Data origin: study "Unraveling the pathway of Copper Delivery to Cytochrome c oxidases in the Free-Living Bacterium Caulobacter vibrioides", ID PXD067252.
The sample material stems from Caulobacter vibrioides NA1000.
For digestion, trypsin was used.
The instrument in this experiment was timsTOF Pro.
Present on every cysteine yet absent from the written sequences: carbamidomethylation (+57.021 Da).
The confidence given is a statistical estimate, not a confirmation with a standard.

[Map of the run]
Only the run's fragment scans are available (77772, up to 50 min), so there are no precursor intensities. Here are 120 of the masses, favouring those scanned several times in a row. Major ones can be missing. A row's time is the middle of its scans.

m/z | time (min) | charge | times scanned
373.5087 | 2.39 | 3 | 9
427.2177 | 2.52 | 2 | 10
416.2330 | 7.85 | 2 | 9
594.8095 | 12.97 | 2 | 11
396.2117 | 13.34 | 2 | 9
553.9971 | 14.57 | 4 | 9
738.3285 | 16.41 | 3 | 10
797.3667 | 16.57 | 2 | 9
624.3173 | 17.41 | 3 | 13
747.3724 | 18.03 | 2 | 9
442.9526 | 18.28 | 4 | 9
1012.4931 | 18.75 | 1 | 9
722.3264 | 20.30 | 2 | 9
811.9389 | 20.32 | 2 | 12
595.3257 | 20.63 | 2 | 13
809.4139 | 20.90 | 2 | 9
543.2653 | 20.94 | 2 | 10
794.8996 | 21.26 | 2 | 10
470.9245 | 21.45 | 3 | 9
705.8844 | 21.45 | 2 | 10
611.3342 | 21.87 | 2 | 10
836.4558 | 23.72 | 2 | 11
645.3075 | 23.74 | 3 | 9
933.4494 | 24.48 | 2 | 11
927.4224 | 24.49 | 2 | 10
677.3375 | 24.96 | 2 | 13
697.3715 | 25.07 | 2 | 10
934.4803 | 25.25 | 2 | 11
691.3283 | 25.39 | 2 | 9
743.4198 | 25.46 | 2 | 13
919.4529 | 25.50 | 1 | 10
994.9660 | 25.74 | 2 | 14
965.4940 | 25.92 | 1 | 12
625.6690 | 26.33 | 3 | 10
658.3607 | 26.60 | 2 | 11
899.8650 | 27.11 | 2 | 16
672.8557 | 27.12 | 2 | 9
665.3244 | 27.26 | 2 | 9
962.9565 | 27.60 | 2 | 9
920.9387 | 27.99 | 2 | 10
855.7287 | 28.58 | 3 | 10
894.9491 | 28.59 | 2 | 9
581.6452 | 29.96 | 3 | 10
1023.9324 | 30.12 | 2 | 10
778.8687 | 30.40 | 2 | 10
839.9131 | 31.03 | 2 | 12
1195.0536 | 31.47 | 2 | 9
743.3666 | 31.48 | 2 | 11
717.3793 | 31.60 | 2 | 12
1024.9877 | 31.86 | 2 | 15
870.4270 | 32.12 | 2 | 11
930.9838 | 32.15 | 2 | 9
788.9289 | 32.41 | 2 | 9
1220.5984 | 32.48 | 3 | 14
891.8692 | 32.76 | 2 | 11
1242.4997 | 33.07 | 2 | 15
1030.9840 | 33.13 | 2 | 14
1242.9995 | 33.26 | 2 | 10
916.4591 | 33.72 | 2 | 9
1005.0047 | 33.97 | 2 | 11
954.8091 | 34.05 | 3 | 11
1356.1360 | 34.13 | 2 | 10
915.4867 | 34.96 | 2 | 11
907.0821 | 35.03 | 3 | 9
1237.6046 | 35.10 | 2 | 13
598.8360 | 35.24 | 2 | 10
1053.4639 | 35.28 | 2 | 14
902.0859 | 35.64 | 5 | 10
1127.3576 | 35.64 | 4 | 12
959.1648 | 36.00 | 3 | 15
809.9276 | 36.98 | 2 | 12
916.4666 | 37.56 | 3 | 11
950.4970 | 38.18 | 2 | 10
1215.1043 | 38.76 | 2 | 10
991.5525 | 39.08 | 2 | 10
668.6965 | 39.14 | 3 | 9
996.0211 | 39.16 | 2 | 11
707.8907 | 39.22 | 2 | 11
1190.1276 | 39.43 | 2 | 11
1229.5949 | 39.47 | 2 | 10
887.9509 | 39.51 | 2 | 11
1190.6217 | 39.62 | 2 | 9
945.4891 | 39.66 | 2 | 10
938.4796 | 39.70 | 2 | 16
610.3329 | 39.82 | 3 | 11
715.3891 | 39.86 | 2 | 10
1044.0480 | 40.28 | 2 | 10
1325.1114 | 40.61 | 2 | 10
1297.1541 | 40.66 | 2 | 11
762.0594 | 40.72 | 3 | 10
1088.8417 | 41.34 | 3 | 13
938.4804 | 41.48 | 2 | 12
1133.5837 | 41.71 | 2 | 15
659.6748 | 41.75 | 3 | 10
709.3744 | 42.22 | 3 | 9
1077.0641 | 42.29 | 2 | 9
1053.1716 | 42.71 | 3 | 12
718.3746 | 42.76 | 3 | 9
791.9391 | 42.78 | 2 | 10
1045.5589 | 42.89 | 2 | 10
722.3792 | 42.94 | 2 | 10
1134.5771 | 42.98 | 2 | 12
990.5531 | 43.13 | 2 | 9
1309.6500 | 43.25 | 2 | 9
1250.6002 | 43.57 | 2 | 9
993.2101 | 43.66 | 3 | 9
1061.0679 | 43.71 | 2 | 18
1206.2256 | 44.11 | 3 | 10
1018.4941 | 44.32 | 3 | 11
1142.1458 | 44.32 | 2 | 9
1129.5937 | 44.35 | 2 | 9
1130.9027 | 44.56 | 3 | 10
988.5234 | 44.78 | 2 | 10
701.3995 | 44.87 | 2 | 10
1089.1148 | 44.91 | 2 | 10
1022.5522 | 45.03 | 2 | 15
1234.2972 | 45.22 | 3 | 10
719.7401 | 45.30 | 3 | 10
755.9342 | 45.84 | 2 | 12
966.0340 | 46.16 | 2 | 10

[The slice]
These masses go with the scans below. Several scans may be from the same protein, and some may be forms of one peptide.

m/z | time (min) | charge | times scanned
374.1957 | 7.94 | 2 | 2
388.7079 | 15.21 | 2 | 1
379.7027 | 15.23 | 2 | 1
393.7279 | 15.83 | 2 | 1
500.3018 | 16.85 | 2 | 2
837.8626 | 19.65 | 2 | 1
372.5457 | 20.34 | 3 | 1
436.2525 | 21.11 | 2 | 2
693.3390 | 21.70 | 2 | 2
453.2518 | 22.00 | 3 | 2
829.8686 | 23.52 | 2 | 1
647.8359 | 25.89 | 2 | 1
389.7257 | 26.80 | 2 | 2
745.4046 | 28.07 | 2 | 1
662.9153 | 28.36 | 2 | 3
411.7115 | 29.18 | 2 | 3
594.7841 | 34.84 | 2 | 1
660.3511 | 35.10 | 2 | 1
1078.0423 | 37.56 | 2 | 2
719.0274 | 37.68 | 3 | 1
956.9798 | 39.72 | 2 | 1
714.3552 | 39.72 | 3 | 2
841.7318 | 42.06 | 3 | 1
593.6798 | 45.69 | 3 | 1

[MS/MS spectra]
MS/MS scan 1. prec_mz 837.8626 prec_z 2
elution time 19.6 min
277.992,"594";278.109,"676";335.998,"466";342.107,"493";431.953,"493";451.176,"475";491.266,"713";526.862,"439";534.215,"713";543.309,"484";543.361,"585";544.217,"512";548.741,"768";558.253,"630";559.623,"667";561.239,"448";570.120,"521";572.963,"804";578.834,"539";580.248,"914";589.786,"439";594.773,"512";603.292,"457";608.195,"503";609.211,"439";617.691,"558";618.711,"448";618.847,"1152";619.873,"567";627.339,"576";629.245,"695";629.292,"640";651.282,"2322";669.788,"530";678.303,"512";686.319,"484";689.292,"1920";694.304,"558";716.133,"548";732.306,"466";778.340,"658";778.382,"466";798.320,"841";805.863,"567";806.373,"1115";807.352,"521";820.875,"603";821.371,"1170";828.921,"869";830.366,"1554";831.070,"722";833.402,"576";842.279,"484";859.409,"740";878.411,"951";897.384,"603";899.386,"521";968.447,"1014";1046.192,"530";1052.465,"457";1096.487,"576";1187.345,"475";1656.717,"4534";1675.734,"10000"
Peak assignments:
580.248	y5
651.282	y6 +A
798.320	y7 +M[Oxidation]
897.384	y8 +V
968.447	y9 +A
1096.487	y10 +Q
548.741	y10++
778.340	b8
561.239	b6-H2O
689.292	b7-H2O
859.409	b9-H2O
805.863	prec-CH4SO++
Call: YGTGAEQAVM[Oxidation]AGNSM[Oxidation]R, good, 90%
From: HAD superfamily hydrolase (CCNA_02908, A0A0H3CAA1)

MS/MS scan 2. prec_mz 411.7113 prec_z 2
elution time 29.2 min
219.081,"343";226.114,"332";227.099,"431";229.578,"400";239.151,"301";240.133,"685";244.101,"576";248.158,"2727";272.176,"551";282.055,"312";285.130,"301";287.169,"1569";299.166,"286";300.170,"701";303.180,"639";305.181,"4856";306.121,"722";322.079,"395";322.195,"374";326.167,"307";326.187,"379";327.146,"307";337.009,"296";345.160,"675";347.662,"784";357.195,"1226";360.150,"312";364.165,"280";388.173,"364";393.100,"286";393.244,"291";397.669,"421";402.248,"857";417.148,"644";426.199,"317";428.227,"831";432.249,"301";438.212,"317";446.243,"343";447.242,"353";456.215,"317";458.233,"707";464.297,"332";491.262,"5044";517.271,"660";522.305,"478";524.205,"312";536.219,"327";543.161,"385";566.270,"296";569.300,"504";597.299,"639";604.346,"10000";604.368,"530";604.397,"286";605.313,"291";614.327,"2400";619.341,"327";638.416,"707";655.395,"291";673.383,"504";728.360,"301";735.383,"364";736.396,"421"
Peak assignments:
248.158	y2 +TK
305.181	y3 +G
491.262	y4 +W
604.346	y5 +I
735.383	y6 +M
219.081	b2 +SM
287.169	y3-H2O
272.176	int IW-CO
300.170	int IW
Call: SMIWGTK, firm, 99%
From: Glycine--tRNA ligase beta subunit (glyS, A0A0H3C804)

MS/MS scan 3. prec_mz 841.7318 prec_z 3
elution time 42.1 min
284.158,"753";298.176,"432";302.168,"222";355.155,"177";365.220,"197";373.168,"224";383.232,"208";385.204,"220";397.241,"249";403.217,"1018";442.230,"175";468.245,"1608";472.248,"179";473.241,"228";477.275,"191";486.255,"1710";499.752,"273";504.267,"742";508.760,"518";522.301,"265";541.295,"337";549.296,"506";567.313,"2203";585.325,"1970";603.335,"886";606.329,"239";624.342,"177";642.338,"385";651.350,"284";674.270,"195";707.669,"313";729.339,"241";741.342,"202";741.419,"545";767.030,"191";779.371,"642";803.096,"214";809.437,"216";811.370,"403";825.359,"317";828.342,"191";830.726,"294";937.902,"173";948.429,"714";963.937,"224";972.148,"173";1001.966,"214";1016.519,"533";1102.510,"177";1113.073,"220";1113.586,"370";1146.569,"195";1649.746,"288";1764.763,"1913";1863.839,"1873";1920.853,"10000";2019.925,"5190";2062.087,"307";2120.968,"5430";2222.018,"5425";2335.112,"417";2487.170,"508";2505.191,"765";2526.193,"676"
Peak assignments:
522.301	y4
651.350	y5 +E
811.370	y6 +C
948.429	y7 +H
1649.746	y13
825.359	y13++
1764.763	y14 +D
1863.839	y15 +V
1920.853	y16 +G
2019.925	y17 +V
2120.968	y18 +T
2222.018	y19 +T
741.342	y19+++
2335.112	y20 +I
302.168	b3 +STI
403.217	b4 +T
504.267	b5 +T
603.335	b6 +V
1001.966	y17-NH3++
1102.510	y19-H2O++
284.158	b3-H2O
385.204	b4-H2O
486.255	b5-H2O
585.325	b6-H2O
642.338	b7-H2O
741.419	b8-H2O
Call: STITTVGVDADDTLWHCESLFR, firm, 99%
From: HAD superfamily hydrolase (CCNA_02908, A0A0H3CAA1)

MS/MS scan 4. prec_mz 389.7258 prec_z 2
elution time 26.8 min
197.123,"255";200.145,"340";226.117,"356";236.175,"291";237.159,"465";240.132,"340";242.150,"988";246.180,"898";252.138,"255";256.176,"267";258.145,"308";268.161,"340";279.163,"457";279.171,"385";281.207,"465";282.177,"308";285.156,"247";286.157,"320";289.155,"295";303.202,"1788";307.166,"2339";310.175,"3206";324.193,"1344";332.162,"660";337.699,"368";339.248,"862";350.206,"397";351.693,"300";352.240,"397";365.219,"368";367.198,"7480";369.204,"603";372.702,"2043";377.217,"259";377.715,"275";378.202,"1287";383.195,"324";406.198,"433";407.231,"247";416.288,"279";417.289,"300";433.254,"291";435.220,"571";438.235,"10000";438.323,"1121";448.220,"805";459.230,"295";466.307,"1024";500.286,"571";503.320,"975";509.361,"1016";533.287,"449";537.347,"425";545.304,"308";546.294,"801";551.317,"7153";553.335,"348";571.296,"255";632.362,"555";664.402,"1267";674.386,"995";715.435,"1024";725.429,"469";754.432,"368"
Peak assignments:
310.175	y2 +YK
367.198	y3 +G
438.235	y4 +A
551.317	y5 +L
664.402	y6 +L
324.193	b3-NH3
242.150	int LAG
Call: NLLAGYK, firm, 99%
From: Glycine--tRNA ligase beta subunit (glyS, A0A0H3C804)
Apparently also in the isolation window: VRPLAESIGVK (3+), giving y2 246.180, b2 256.176, y3 303.202, y4 416.288, y5 503.320, b5 537.347, y6 632.362

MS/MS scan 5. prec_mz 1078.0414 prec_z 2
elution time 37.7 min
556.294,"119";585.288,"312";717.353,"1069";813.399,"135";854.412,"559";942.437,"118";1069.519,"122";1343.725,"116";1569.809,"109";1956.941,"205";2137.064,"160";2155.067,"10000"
Peak assignments:
717.353	y7
854.412	y8 +H
1956.941	y18
585.288	b6
813.399	b8 +VE
942.437	b9 +E
1069.519	prec-NH3++
2155.067	prec
Call: VVEEGAVEEVFLHPASDTAR, good, 90%
From: Methionine import ATP-binding protein MetN (metN, Q9A502)

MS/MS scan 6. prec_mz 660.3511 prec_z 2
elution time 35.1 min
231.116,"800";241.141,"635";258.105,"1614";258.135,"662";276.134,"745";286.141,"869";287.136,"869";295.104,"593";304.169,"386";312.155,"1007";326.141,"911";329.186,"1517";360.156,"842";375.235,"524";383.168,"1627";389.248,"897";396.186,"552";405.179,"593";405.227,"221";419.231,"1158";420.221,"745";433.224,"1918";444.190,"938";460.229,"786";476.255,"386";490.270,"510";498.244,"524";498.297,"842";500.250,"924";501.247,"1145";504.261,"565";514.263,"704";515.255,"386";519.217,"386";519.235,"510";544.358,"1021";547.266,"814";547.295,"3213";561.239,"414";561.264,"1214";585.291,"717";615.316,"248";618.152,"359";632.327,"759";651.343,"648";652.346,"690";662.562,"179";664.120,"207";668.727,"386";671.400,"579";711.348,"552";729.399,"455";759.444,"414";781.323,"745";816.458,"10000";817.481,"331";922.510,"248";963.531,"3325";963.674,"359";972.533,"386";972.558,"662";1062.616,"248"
Peak assignments:
419.231	y5
490.270	y6 +A
547.295	y7 +G
759.444	y9 +VI
816.458	y10 +G
963.531	y11 +F
1062.616	y12 +V
258.105	b3 +AGE
561.264	b6 +VFG
651.343	prec-H2O++
286.141	int GEV
287.136	int ASGA
304.169	int VFG
329.186	int IGAS
Call: AGEVFGVIGASGAGK, good, 90%
From: Methionine import ATP-binding protein MetN (metN, Q9A502)

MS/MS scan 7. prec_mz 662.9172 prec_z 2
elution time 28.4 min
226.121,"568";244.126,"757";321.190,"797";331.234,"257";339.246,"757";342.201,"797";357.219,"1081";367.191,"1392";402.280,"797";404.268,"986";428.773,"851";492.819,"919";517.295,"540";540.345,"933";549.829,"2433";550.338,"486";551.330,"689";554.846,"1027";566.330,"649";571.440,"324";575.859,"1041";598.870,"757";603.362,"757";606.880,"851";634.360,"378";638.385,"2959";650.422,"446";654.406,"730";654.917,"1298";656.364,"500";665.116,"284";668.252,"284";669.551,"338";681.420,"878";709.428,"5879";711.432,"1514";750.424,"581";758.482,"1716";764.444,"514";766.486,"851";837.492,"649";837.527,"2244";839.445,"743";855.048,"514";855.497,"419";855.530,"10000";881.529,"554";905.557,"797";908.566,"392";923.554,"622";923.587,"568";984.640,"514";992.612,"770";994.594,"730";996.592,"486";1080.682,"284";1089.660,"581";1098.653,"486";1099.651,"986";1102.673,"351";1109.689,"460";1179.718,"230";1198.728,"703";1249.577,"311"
Peak assignments:
331.234	y3 +LAK
517.295	y5 +DA
758.482	y7 +LK
855.530	y8 +P
1098.653	y10 +DK
549.829	y10++
342.201	b3 +LLD
923.554	b8
994.594	b9 +A
837.527	y8-H2O
1089.660	b10-H2O
654.406	prec-NH3++
638.385	int PLKDAL
Call: LLDKPLKDALAK, firm, 99%
From: Glycine--tRNA ligase beta subunit (glyS, A0A0H3C804)

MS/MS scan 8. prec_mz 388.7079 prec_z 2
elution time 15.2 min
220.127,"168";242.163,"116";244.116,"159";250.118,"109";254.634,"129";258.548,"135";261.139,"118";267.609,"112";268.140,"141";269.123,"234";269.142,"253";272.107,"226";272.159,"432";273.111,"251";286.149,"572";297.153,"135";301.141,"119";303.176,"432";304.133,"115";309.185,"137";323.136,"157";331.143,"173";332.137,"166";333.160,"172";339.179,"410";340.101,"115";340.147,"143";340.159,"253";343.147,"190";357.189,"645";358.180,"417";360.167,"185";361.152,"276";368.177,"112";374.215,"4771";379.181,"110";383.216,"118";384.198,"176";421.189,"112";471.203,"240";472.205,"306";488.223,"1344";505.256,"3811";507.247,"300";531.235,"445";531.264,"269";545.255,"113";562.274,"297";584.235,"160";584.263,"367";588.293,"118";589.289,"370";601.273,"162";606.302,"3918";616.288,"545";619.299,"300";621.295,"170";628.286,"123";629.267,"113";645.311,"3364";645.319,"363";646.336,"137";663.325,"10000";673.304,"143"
Peak assignments:
303.176	y2 +QR
374.215	y3 +A
505.256	y4 +M
606.302	y5 +T
663.325	y6 +G
272.159	b3 +LGT
286.149	y2-NH3
357.189	y3-NH3
488.223	y4-NH3
588.293	y5-H2O
645.311	y6-H2O
304.133	int TMA
331.143	int MAQ
361.152	int GTMA
Call: LGTMAQR, firm, 99%
From: Glycine--tRNA ligase beta subunit (glyS, A0A0H3C804)

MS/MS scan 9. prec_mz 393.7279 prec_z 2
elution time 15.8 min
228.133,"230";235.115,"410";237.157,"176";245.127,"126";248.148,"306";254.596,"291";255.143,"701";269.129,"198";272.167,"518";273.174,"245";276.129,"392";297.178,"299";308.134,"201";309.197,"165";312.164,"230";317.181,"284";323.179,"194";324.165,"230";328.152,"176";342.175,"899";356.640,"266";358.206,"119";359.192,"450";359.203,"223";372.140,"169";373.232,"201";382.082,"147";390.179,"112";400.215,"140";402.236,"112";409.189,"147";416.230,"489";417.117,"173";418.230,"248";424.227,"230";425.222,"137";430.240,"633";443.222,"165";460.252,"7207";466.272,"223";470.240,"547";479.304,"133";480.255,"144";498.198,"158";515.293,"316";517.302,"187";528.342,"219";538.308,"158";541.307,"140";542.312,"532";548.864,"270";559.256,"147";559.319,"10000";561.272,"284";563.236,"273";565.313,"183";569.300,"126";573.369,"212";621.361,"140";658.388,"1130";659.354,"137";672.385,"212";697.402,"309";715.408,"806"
Peak assignments:
272.167	y2 +PR
359.203	y3 +S
460.252	y4 +T
559.319	y5 +V
658.388	y6 +V
715.408	y7 +G
358.206	y7++
228.133	b3 +AGV
255.143	y2-NH3
342.175	y3-NH3
443.222	y4-NH3
541.307	y5-H2O
697.402	y7-H2O
309.197	b4-H2O
Call: AGVVTSPR, firm, 99%
From: Glycine--tRNA ligase beta subunit (glyS, A0A0H3C804)

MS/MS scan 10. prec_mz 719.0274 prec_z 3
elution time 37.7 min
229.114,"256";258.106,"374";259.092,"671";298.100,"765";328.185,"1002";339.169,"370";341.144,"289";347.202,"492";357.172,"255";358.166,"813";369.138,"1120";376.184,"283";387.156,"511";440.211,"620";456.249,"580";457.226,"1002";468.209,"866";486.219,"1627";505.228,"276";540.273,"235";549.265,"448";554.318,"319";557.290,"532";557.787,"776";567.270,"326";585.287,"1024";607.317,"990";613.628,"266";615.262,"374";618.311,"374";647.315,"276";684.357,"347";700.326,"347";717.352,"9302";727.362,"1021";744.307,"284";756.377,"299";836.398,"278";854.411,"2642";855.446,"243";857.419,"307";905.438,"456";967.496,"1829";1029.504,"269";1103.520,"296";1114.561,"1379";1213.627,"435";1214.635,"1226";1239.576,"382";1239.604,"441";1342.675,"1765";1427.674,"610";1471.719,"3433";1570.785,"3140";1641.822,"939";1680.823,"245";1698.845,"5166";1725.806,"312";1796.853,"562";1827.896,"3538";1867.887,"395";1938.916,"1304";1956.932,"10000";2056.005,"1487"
Same neutral mass as scan 5, in a different charge state and at about the same time. The peaks in common include that scan's b6, y7, y8 and y18.
Peak assignments:
347.202	y3 +TAR
549.265	y5 +SD
717.352	y7 +PA
854.411	y8 +H
967.496	y9 +L
1114.561	y10 +F
557.787	y10++
1213.627	y11 +V
607.317	y11++
1342.675	y12 +E
1471.719	y13 +E
1570.785	y14 +V
1641.822	y15 +A
1698.845	y16 +G
1827.896	y17 +E
1956.932	y18 +E
2056.005	y19 +V
328.185	b3 +VVE
457.226	b4 +E
585.287	b6 +GA
684.357	b7 +V
700.326	y7-NH3
836.398	y8-H2O
727.362	y13-H2O++
1680.823	y16-H2O
905.438	y17-H2O++
1938.916	y18-H2O
567.270	b6-H2O
557.290	a6
258.106	int EGA
259.092	int EE
376.184	int EVF
505.228	int EEVF
Call: VVEEGAVEEVFLHPASDTAR, firm, 99%
From: Methionine import ATP-binding protein MetN (metN, Q9A502)

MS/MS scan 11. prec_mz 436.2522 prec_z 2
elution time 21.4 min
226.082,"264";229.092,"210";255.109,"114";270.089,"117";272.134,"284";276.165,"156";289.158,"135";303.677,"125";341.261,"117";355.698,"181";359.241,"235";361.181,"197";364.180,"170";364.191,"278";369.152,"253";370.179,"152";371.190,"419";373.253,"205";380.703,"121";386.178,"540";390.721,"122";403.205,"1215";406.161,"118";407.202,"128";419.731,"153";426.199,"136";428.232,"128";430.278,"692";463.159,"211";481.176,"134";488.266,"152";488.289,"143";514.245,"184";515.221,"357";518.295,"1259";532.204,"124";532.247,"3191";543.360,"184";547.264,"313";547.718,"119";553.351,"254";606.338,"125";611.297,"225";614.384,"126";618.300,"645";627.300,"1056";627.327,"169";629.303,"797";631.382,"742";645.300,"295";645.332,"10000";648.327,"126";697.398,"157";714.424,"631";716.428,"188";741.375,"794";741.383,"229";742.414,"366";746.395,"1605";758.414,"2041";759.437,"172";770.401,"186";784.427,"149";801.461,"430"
Peak assignments:
289.158	y2 +NR
403.205	y3 +N
532.247	y4 +E
645.332	y5 +L
758.414	y6 +I
272.134	y2-NH3
386.178	y3-NH3
515.221	y4-NH3
627.327	y5-H2O
741.383	y6-NH3
229.092	int NN
Call: IILENNR, firm, 99%
From: Glycine--tRNA ligase beta subunit (glyS, A0A0H3C804)

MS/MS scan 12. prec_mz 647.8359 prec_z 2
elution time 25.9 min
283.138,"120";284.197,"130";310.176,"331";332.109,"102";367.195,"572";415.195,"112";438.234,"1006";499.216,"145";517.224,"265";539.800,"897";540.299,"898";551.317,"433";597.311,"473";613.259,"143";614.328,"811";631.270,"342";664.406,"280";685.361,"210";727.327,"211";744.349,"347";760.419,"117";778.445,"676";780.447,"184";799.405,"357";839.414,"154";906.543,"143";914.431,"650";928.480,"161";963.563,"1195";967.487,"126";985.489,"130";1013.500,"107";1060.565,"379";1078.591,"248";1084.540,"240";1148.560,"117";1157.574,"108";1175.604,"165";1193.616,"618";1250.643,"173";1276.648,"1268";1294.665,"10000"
Relative to scan 4, this peptide measures about 516.22 Da heavier. Shared peaks include that scan's y2, y3, y4, y5 and y6.
Peak assignments:
310.176	y2 +YK
367.195	y3 +G
438.234	y4 +A
551.317	y5 +L
664.406	y6 +L
778.445	y7 +N
906.543	y8 +K
963.563	y9 +G
1078.591	y10 +D
539.800	y10++
1193.616	y11 +D
597.311	y11++
332.109	b3 +TDD
517.224	b5 +GK
631.270	b6 +N
744.349	b7 +L
928.480	b9 +LA
985.489	b10 +G
1148.560	b11 +Y
1060.565	y10-H2O
1175.604	y11-H2O
499.216	b5-H2O
613.259	b6-H2O
727.327	b7-NH3
839.414	b8-H2O
967.487	b10-H2O
1294.665	prec
415.195	int DGKN
540.299	y10++ 13C
Call: TDDGKNLLAGYK, firm, 99%
From: Glycine--tRNA ligase beta subunit (glyS, A0A0H3C804)

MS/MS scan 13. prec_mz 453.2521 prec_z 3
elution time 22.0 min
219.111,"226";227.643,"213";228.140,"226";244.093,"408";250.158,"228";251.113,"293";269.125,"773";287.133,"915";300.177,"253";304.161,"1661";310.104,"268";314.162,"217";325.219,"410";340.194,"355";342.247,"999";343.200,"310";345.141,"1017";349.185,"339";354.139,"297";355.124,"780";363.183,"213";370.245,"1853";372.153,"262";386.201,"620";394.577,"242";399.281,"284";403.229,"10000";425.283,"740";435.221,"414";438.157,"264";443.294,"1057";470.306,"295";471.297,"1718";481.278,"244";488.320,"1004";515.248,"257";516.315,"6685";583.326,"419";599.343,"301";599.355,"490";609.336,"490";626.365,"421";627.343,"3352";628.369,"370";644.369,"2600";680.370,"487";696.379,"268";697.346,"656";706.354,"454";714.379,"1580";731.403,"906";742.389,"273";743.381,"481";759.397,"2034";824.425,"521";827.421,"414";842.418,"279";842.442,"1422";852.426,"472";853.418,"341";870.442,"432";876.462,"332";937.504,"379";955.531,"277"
Peak assignments:
304.161	y2 +ER
403.229	y3 +V
516.315	y4 +L
644.369	y5 +Q
759.397	y6 +D
370.245	b4
471.297	b5 +T
599.355	b6 +Q
300.177	b6++
714.379	b7 +D
842.442	b8 +Q
955.531	b9 +L
287.133	y2-NH3
386.201	y3-NH3
626.365	y5-H2O
627.343	y5-NH3
870.442	y7-NH3
435.221	y7-H2O++
696.379	b7-H2O
697.346	b7-NH3
349.185	b7-NH3++
824.425	b8-H2O
937.504	b9-H2O
342.247	a4
443.294	a5
244.093	int QD
343.200	int LTQ
345.141	int TQD
372.153	int QDQ
Call: KAGLTQDQLVER, firm, 99%
From: Glycine--tRNA ligase beta subunit (glyS, A0A0H3C804)

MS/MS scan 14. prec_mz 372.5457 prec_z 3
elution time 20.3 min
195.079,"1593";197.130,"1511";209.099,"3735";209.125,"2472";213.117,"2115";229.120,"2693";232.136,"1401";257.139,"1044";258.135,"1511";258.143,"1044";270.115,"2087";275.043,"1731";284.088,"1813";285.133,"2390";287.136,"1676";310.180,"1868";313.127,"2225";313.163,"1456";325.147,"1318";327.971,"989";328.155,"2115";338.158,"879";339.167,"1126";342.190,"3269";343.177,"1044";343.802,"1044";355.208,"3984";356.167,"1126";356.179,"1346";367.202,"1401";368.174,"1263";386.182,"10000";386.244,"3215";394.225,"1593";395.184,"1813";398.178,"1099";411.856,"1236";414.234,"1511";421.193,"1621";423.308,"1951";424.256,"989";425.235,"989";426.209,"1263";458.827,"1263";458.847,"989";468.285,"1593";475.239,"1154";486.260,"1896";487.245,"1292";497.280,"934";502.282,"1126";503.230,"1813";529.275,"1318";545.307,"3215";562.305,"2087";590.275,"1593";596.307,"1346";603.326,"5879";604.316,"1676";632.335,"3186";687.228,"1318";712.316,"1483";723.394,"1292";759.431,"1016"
Peak assignments:
355.208	y3 +HAK
502.282	y4 +F
603.326	y5 +T
414.234	b4
Call: KLDGVTFHAK, good, 90%
From: Glycine--tRNA ligase beta subunit (glyS, A0A0H3C804)

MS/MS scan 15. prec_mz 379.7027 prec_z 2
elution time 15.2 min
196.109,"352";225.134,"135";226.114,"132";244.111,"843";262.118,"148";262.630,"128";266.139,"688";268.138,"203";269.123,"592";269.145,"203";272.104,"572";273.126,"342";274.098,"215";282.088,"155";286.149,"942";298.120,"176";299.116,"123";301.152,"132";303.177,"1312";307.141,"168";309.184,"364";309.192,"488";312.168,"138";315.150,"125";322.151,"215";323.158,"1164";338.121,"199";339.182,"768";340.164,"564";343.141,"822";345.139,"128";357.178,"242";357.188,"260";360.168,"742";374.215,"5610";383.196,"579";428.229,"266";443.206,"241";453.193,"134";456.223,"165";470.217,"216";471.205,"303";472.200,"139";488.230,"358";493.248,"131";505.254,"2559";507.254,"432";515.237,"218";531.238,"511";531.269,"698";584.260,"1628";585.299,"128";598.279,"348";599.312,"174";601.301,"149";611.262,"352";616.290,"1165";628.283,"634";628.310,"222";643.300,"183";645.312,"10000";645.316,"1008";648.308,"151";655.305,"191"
Relative to scan 8, the neutral mass is about 18.01 Da lighter. Shared peaks include that scan's y2, y3 and y4. Moved by the same mass: that scan's y6 to 645.312.
Peak assignments:
303.177	y2 +QR
374.215	y3 +A
505.254	y4 +M
645.312	y6 +GT[Dehydrated]
323.158	y6++
456.223	b5
286.149	y2-NH3
357.188	y3-NH3
488.230	y4-NH3
628.283	y6-NH3
428.229	a5
272.104	int GT[Dehydrated]M
343.141	int GT[Dehydrated]MA
Call: LGT[Dehydrated]MAQR, good, 90%
From: Glycine--tRNA ligase beta subunit (glyS, A0A0H3C804)

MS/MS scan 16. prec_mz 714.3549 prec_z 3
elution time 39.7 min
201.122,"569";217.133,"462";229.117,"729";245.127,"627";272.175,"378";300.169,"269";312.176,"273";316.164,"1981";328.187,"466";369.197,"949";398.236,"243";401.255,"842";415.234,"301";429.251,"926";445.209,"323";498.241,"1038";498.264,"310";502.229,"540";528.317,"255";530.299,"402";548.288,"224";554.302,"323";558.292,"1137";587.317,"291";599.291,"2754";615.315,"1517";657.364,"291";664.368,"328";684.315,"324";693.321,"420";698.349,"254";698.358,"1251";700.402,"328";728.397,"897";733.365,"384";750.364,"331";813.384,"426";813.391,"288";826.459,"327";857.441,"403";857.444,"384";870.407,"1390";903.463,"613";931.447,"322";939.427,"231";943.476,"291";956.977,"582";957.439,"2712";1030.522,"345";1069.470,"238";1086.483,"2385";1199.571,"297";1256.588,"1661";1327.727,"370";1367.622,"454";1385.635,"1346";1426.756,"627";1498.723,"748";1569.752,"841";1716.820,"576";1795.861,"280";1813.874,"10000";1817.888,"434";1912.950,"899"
Peak assignments:
312.176	y2 +HR
369.197	y3 +G
498.241	y4 +E
599.291	y5 +T
698.358	y6 +V
813.384	y7 +D
870.407	y8 +G
957.439	y9 +S
1086.483	y10 +E
1199.571	y11 +I
1256.588	y12 +G
1385.635	y13 +E
693.321	y13++
1498.723	y14 +I
1569.752	y15 +A
1716.820	y16 +F
1813.874	y17 +P
1912.950	y18 +V
956.977	y18++
229.117	b2 +EV
328.187	b3 +V
939.427	y9-H2O
1069.470	y10-NH3
1367.622	y13-H2O
684.315	y13-H2O++
1795.861	y17-H2O
554.302	b5-H2O
201.122	a2
217.133	int PF-CO
245.127	int PF
316.164	int PFA
415.234	int VPFA
429.251	int PFAI
558.292	int PFAIE
615.315	int PFAIEG
Call: EVVPFAIEGIESGDVTEGHR, firm, 99%
From: Glycine--tRNA ligase beta subunit (glyS, A0A0H3C804)

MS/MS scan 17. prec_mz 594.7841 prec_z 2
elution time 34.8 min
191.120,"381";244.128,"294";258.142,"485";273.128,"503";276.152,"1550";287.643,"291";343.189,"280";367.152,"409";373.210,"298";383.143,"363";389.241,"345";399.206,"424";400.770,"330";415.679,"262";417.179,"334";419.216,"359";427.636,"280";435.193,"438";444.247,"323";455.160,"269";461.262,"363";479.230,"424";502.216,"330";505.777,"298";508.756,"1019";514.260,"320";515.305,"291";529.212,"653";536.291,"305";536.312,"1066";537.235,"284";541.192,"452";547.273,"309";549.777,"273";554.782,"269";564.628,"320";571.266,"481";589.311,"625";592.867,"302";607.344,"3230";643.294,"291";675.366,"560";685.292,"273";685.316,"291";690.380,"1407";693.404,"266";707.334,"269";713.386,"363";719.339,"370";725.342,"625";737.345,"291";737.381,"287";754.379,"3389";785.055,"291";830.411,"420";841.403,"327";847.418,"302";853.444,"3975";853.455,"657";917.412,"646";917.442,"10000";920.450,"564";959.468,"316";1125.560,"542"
Peak assignments:
276.152	y2 +EK
389.241	y3 +I
536.312	y4 +F
607.344	y5 +A
754.379	y6 +M[Oxidation]
917.442	y7 +Y
508.756	y8++ +V
435.193	b4
258.142	y2-H2O
690.380	y6-CH4SO
737.345	y6-NH3
853.444	y7-CH4SO
417.179	b4-H2O
244.128	a3
479.230	int M[Oxidation]AFI
529.212	int YM[Oxidation]AF
Call: DGVYM[Oxidation]AFIEK, firm, 99%
From: Glycine--tRNA ligase beta subunit (glyS, A0A0H3C804)

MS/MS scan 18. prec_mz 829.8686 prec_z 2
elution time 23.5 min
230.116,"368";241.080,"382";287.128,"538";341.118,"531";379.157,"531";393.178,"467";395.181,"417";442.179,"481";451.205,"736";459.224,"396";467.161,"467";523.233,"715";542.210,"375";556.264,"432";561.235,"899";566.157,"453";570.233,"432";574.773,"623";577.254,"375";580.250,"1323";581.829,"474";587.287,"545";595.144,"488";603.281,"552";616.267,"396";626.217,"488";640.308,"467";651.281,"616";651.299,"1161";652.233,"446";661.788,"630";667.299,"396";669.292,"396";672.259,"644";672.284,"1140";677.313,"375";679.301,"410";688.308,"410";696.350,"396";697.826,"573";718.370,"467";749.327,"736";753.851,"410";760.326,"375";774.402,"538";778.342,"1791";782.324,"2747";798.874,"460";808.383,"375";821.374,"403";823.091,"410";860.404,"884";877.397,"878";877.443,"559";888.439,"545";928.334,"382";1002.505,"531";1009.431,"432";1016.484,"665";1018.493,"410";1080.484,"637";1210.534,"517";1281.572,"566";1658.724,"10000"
Compared with scan 1, the neutral mass is about 15.99 Da lighter. The peaks in common include that scan's b8, y5 and y6. Moved by the same mass: that scan's y7 to 782.324, y10 to 1080.484.
Peak assignments:
523.233	y4
580.250	y5 +G
651.281	y6 +A
782.324	y7 +M
1080.484	y10 +QAV
669.292	y13++ +GAE
379.157	b4
778.342	b8
877.397	b9 +V
459.224	y4-CH4SO
587.287	y6-CH4SO
1016.484	y10-CH4SO
561.235	b6-H2O
760.326	b8-H2O
Call: YGTGAEQAVMAGNSM[Oxidation]R, firm, 99%
From: HAD superfamily hydrolase (CCNA_02908, A0A0H3CAA1)

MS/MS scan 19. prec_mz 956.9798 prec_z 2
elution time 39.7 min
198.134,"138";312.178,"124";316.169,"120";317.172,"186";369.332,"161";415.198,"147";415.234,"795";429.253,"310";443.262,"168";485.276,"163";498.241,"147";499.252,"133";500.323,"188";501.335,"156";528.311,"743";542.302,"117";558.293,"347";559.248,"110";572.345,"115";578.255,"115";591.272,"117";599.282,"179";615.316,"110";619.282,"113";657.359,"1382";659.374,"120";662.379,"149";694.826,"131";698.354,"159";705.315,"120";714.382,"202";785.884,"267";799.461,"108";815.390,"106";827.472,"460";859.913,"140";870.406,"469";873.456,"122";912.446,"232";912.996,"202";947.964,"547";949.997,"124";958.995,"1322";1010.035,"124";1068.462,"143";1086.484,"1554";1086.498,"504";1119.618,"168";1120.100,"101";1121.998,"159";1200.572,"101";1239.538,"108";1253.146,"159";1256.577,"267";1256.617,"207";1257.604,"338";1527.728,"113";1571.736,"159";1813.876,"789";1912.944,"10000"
Against scan 16, this peptide measures about 228.10 Da lighter. Recurring here: that scan's y2, y4, y5, y6, y8, y10, y12 and y17.
Peak assignments:
312.178	y2 +HR
498.241	y4 +EG
599.282	y5 +T
698.354	y6 +V
870.406	y8 +GD
1086.484	y10 +ES
1256.577	y12 +GI
1813.876	y17
415.234	b4
528.311	b5 +I
657.359	b6 +E
714.382	b7 +G
827.472	b8 +I
1068.462	y10-H2O
591.272	y11-H2O++
1239.538	y12-NH3
500.323	a5
947.964	prec-H2O++
1912.944	prec
429.253	int PFAI
558.293	int PFAIE
615.316	int PFAIEG
Call: VPFAIEGIESGDVTEGHR, firm, 99%
From: Glycine--tRNA ligase beta subunit (glyS, A0A0H3C804)

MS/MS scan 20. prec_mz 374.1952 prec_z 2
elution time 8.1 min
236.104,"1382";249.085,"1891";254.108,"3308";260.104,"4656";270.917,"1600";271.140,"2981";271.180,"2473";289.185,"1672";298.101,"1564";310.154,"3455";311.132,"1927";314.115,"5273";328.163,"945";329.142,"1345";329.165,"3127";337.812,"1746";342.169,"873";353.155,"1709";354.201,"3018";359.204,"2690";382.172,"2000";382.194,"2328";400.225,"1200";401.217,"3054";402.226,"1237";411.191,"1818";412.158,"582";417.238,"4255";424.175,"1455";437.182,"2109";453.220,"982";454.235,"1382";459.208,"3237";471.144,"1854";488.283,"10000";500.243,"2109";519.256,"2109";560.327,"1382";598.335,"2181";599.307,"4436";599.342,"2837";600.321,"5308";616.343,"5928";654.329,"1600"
Peak assignments:
289.185	y3 +AAK
417.238	y4 +Q
488.283	y5 +A
616.343	y6 +Q
260.104	b2 +MQ
459.208	b4 +AQ
400.225	y4-NH3
599.307	y6-NH3
314.115	b3-NH3
271.140	int AQA
Call: MQAQAAK, firm, 98%
From: Glycine--tRNA ligase beta subunit (glyS, A0A0H3C804)

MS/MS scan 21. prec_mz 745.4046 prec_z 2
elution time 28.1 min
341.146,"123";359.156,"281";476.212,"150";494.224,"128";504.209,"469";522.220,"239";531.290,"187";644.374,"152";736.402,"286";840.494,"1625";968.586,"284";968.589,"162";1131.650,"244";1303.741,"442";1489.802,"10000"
Peak assignments:
531.290	y5
644.374	y6 +L
840.494	y8 +PV
968.589	y9 +K
1131.650	y10 +Y
1303.741	y12 +AT
359.156	b4
522.220	b5 +Y
341.146	b4-H2O
504.209	b5-H2O
494.224	a5
736.402	prec-H2O++
1489.802	prec
Call: GEATYKPVLGEVAR, good, 90%
From: Methionine import ATP-binding protein MetN (metN, Q9A502)

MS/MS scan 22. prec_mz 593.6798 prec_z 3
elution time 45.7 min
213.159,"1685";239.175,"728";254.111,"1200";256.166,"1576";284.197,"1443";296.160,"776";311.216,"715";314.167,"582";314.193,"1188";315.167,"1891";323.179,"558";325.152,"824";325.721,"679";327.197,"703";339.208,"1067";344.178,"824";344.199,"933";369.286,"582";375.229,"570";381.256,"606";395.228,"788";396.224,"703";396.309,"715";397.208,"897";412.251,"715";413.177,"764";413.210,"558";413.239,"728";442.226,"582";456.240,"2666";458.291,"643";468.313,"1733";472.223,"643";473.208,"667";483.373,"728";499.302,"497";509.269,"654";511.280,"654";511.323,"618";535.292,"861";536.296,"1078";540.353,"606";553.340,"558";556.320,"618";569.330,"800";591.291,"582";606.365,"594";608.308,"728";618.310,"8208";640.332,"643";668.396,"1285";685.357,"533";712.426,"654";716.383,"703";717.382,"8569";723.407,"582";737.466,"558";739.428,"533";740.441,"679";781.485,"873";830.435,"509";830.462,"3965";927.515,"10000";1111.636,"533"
Peak assignments:
375.229	y3 +VEK
618.310	y6 +GAD
717.382	y7 +V
830.462	y8 +L
927.515	y9 +P
1111.636	y11 +IA
556.320	y11++
213.159	b2 +IV
284.197	b3 +A
468.313	b5 +LA
668.396	b7 +AE
781.485	b8 +I
739.428	y15-H2O++
256.166	int ALA
Call: IVALAAEIAPLVGADVEK, firm, 99%
From: Glycine--tRNA ligase beta subunit (glyS, A0A0H3C804)

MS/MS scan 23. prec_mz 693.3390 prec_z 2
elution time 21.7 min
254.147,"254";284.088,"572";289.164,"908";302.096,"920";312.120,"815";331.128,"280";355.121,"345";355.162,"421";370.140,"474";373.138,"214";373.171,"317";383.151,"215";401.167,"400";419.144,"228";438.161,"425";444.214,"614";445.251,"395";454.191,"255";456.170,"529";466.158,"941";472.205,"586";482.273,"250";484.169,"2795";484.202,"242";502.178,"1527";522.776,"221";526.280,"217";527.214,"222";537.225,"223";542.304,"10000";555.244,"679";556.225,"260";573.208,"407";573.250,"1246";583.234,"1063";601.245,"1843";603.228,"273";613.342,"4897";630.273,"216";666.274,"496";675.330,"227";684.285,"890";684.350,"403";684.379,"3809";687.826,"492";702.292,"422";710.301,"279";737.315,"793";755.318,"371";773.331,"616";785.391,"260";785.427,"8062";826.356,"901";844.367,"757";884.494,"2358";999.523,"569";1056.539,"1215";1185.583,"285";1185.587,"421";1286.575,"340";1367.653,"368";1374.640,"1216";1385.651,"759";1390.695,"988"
Peak assignments:
289.164	y3 +GGR
445.251	y5 +GV
542.304	y6 +P
613.342	y7 +A
684.379	y8 +A
785.427	y9 +T
884.494	y10 +V
999.523	y11 +D
1056.539	y12 +G
1185.587	y13 +E
502.178	b5
601.245	b6 +V
702.292	b7 +T
773.331	b8 +A
844.367	b9 +A
312.120	b3-H2O
484.169	b5-H2O
583.234	b6-H2O
684.285	b7-H2O
755.318	b8-H2O
826.356	b9-H2O
573.250	a6
254.147	int PGV
284.088	int EGD-H2O
302.096	int EGD
373.138	int AEGD
373.171	int GDVT
401.167	int EGDV
Call: EAEGDVTAAPGVGGR, firm, 99%
From: Methionine import ATP-binding protein MetN (metN, Q9A502)

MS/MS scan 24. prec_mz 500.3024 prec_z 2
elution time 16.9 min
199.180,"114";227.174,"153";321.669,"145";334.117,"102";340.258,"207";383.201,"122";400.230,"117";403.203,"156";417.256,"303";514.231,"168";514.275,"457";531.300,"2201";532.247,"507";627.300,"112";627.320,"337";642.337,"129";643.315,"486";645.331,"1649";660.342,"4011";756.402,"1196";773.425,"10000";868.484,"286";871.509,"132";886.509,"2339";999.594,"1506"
Against scan 11, the neutral mass is about 128.10 Da heavier. Moved by the same mass: that scan's y2 to 417.256 (y3 here), y3 to 531.300 (y4 here), y4 to 660.342 (y5 here), y5 to 773.425 (y6 here), y6 to 886.509 (y7 here).
Peak assignments:
417.256	y3 +NRK
531.300	y4 +N
660.342	y5 +E
773.425	y6 +L
886.509	y7 +I
227.174	b2 +II
340.258	b3 +L
400.230	y3-NH3
514.275	y4-NH3
642.337	y5-H2O
643.315	y5-NH3
321.669	y5-H2O++
756.402	y6-NH3
199.180	a2
999.594	prec
Call: IILENNRK, firm, 99%
From: Glycine--tRNA ligase beta subunit (glyS, A0A0H3C804)

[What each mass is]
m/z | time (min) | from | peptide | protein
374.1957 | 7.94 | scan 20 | MQAQAAK | glyS
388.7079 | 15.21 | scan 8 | LGTMAQR | glyS
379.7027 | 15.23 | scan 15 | LGT[Dehydrated]MAQR | glyS
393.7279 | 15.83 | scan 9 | AGVVTSPR | glyS
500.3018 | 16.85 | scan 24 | IILENNRK | glyS
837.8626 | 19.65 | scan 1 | YGTGAEQAVM[Oxidation]AGNSM[Oxidation]R | HAD superfamily hydrolase (A0A0H3CAA1)
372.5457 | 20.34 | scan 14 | KLDGVTFHAK | glyS
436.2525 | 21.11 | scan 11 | IILENNR | glyS
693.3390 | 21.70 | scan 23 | EAEGDVTAAPGVGGR | metN
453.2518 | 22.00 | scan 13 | KAGLTQDQLVER | glyS
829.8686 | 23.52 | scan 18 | YGTGAEQAVMAGNSM[Oxidation]R | HAD superfamily hydrolase (A0A0H3CAA1)
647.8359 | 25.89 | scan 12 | TDDGKNLLAGYK | glyS
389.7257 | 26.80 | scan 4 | NLLAGYK | glyS
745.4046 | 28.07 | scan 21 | GEATYKPVLGEVAR | metN
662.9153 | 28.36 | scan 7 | LLDKPLKDALAK | glyS
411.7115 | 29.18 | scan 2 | SMIWGTK | glyS
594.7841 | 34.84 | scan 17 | DGVYM[Oxidation]AFIEK | glyS
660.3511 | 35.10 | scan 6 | AGEVFGVIGASGAGK | metN
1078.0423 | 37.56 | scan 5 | VVEEGAVEEVFLHPASDTAR | metN
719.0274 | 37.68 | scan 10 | VVEEGAVEEVFLHPASDTAR | metN
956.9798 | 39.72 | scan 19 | VPFAIEGIESGDVTEGHR | glyS
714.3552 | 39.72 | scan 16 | EVVPFAIEGIESGDVTEGHR | glyS
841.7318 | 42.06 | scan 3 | STITTVGVDADDTLWHCESLFR | HAD superfamily hydrolase (A0A0H3CAA1)
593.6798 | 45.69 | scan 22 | IVALAAEIAPLVGADVEK | glyS

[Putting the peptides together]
- Scans 1, 3 and 18: 2 peptides of HAD superfamily hydrolase (CCNA_02908, A0A0H3CAA1). These scans cover residues 2-23 and 164-179 of its 237 residues.
- Scans 2, 4, 7, 8, 9, 11, 12, 13, 14, 15, 16, 17, 19, 20, 22 and 24: 15 peptides of Glycine--tRNA ligase beta subunit (glyS, A0A0H3C804). These scans cover residues 17-23, 88-109, 134-140, 158-177, 337-353, 357-374, 479-486, 506-513, 574-585 and 624-635 of its 692 residues.
- Scans 5, 6, 10, 21 and 23: 4 peptides of Methionine import ATP-binding protein MetN (metN, Q9A502). These scans cover residues 28-42, 217-236, 241-255 and 263-276 of its 332 residues.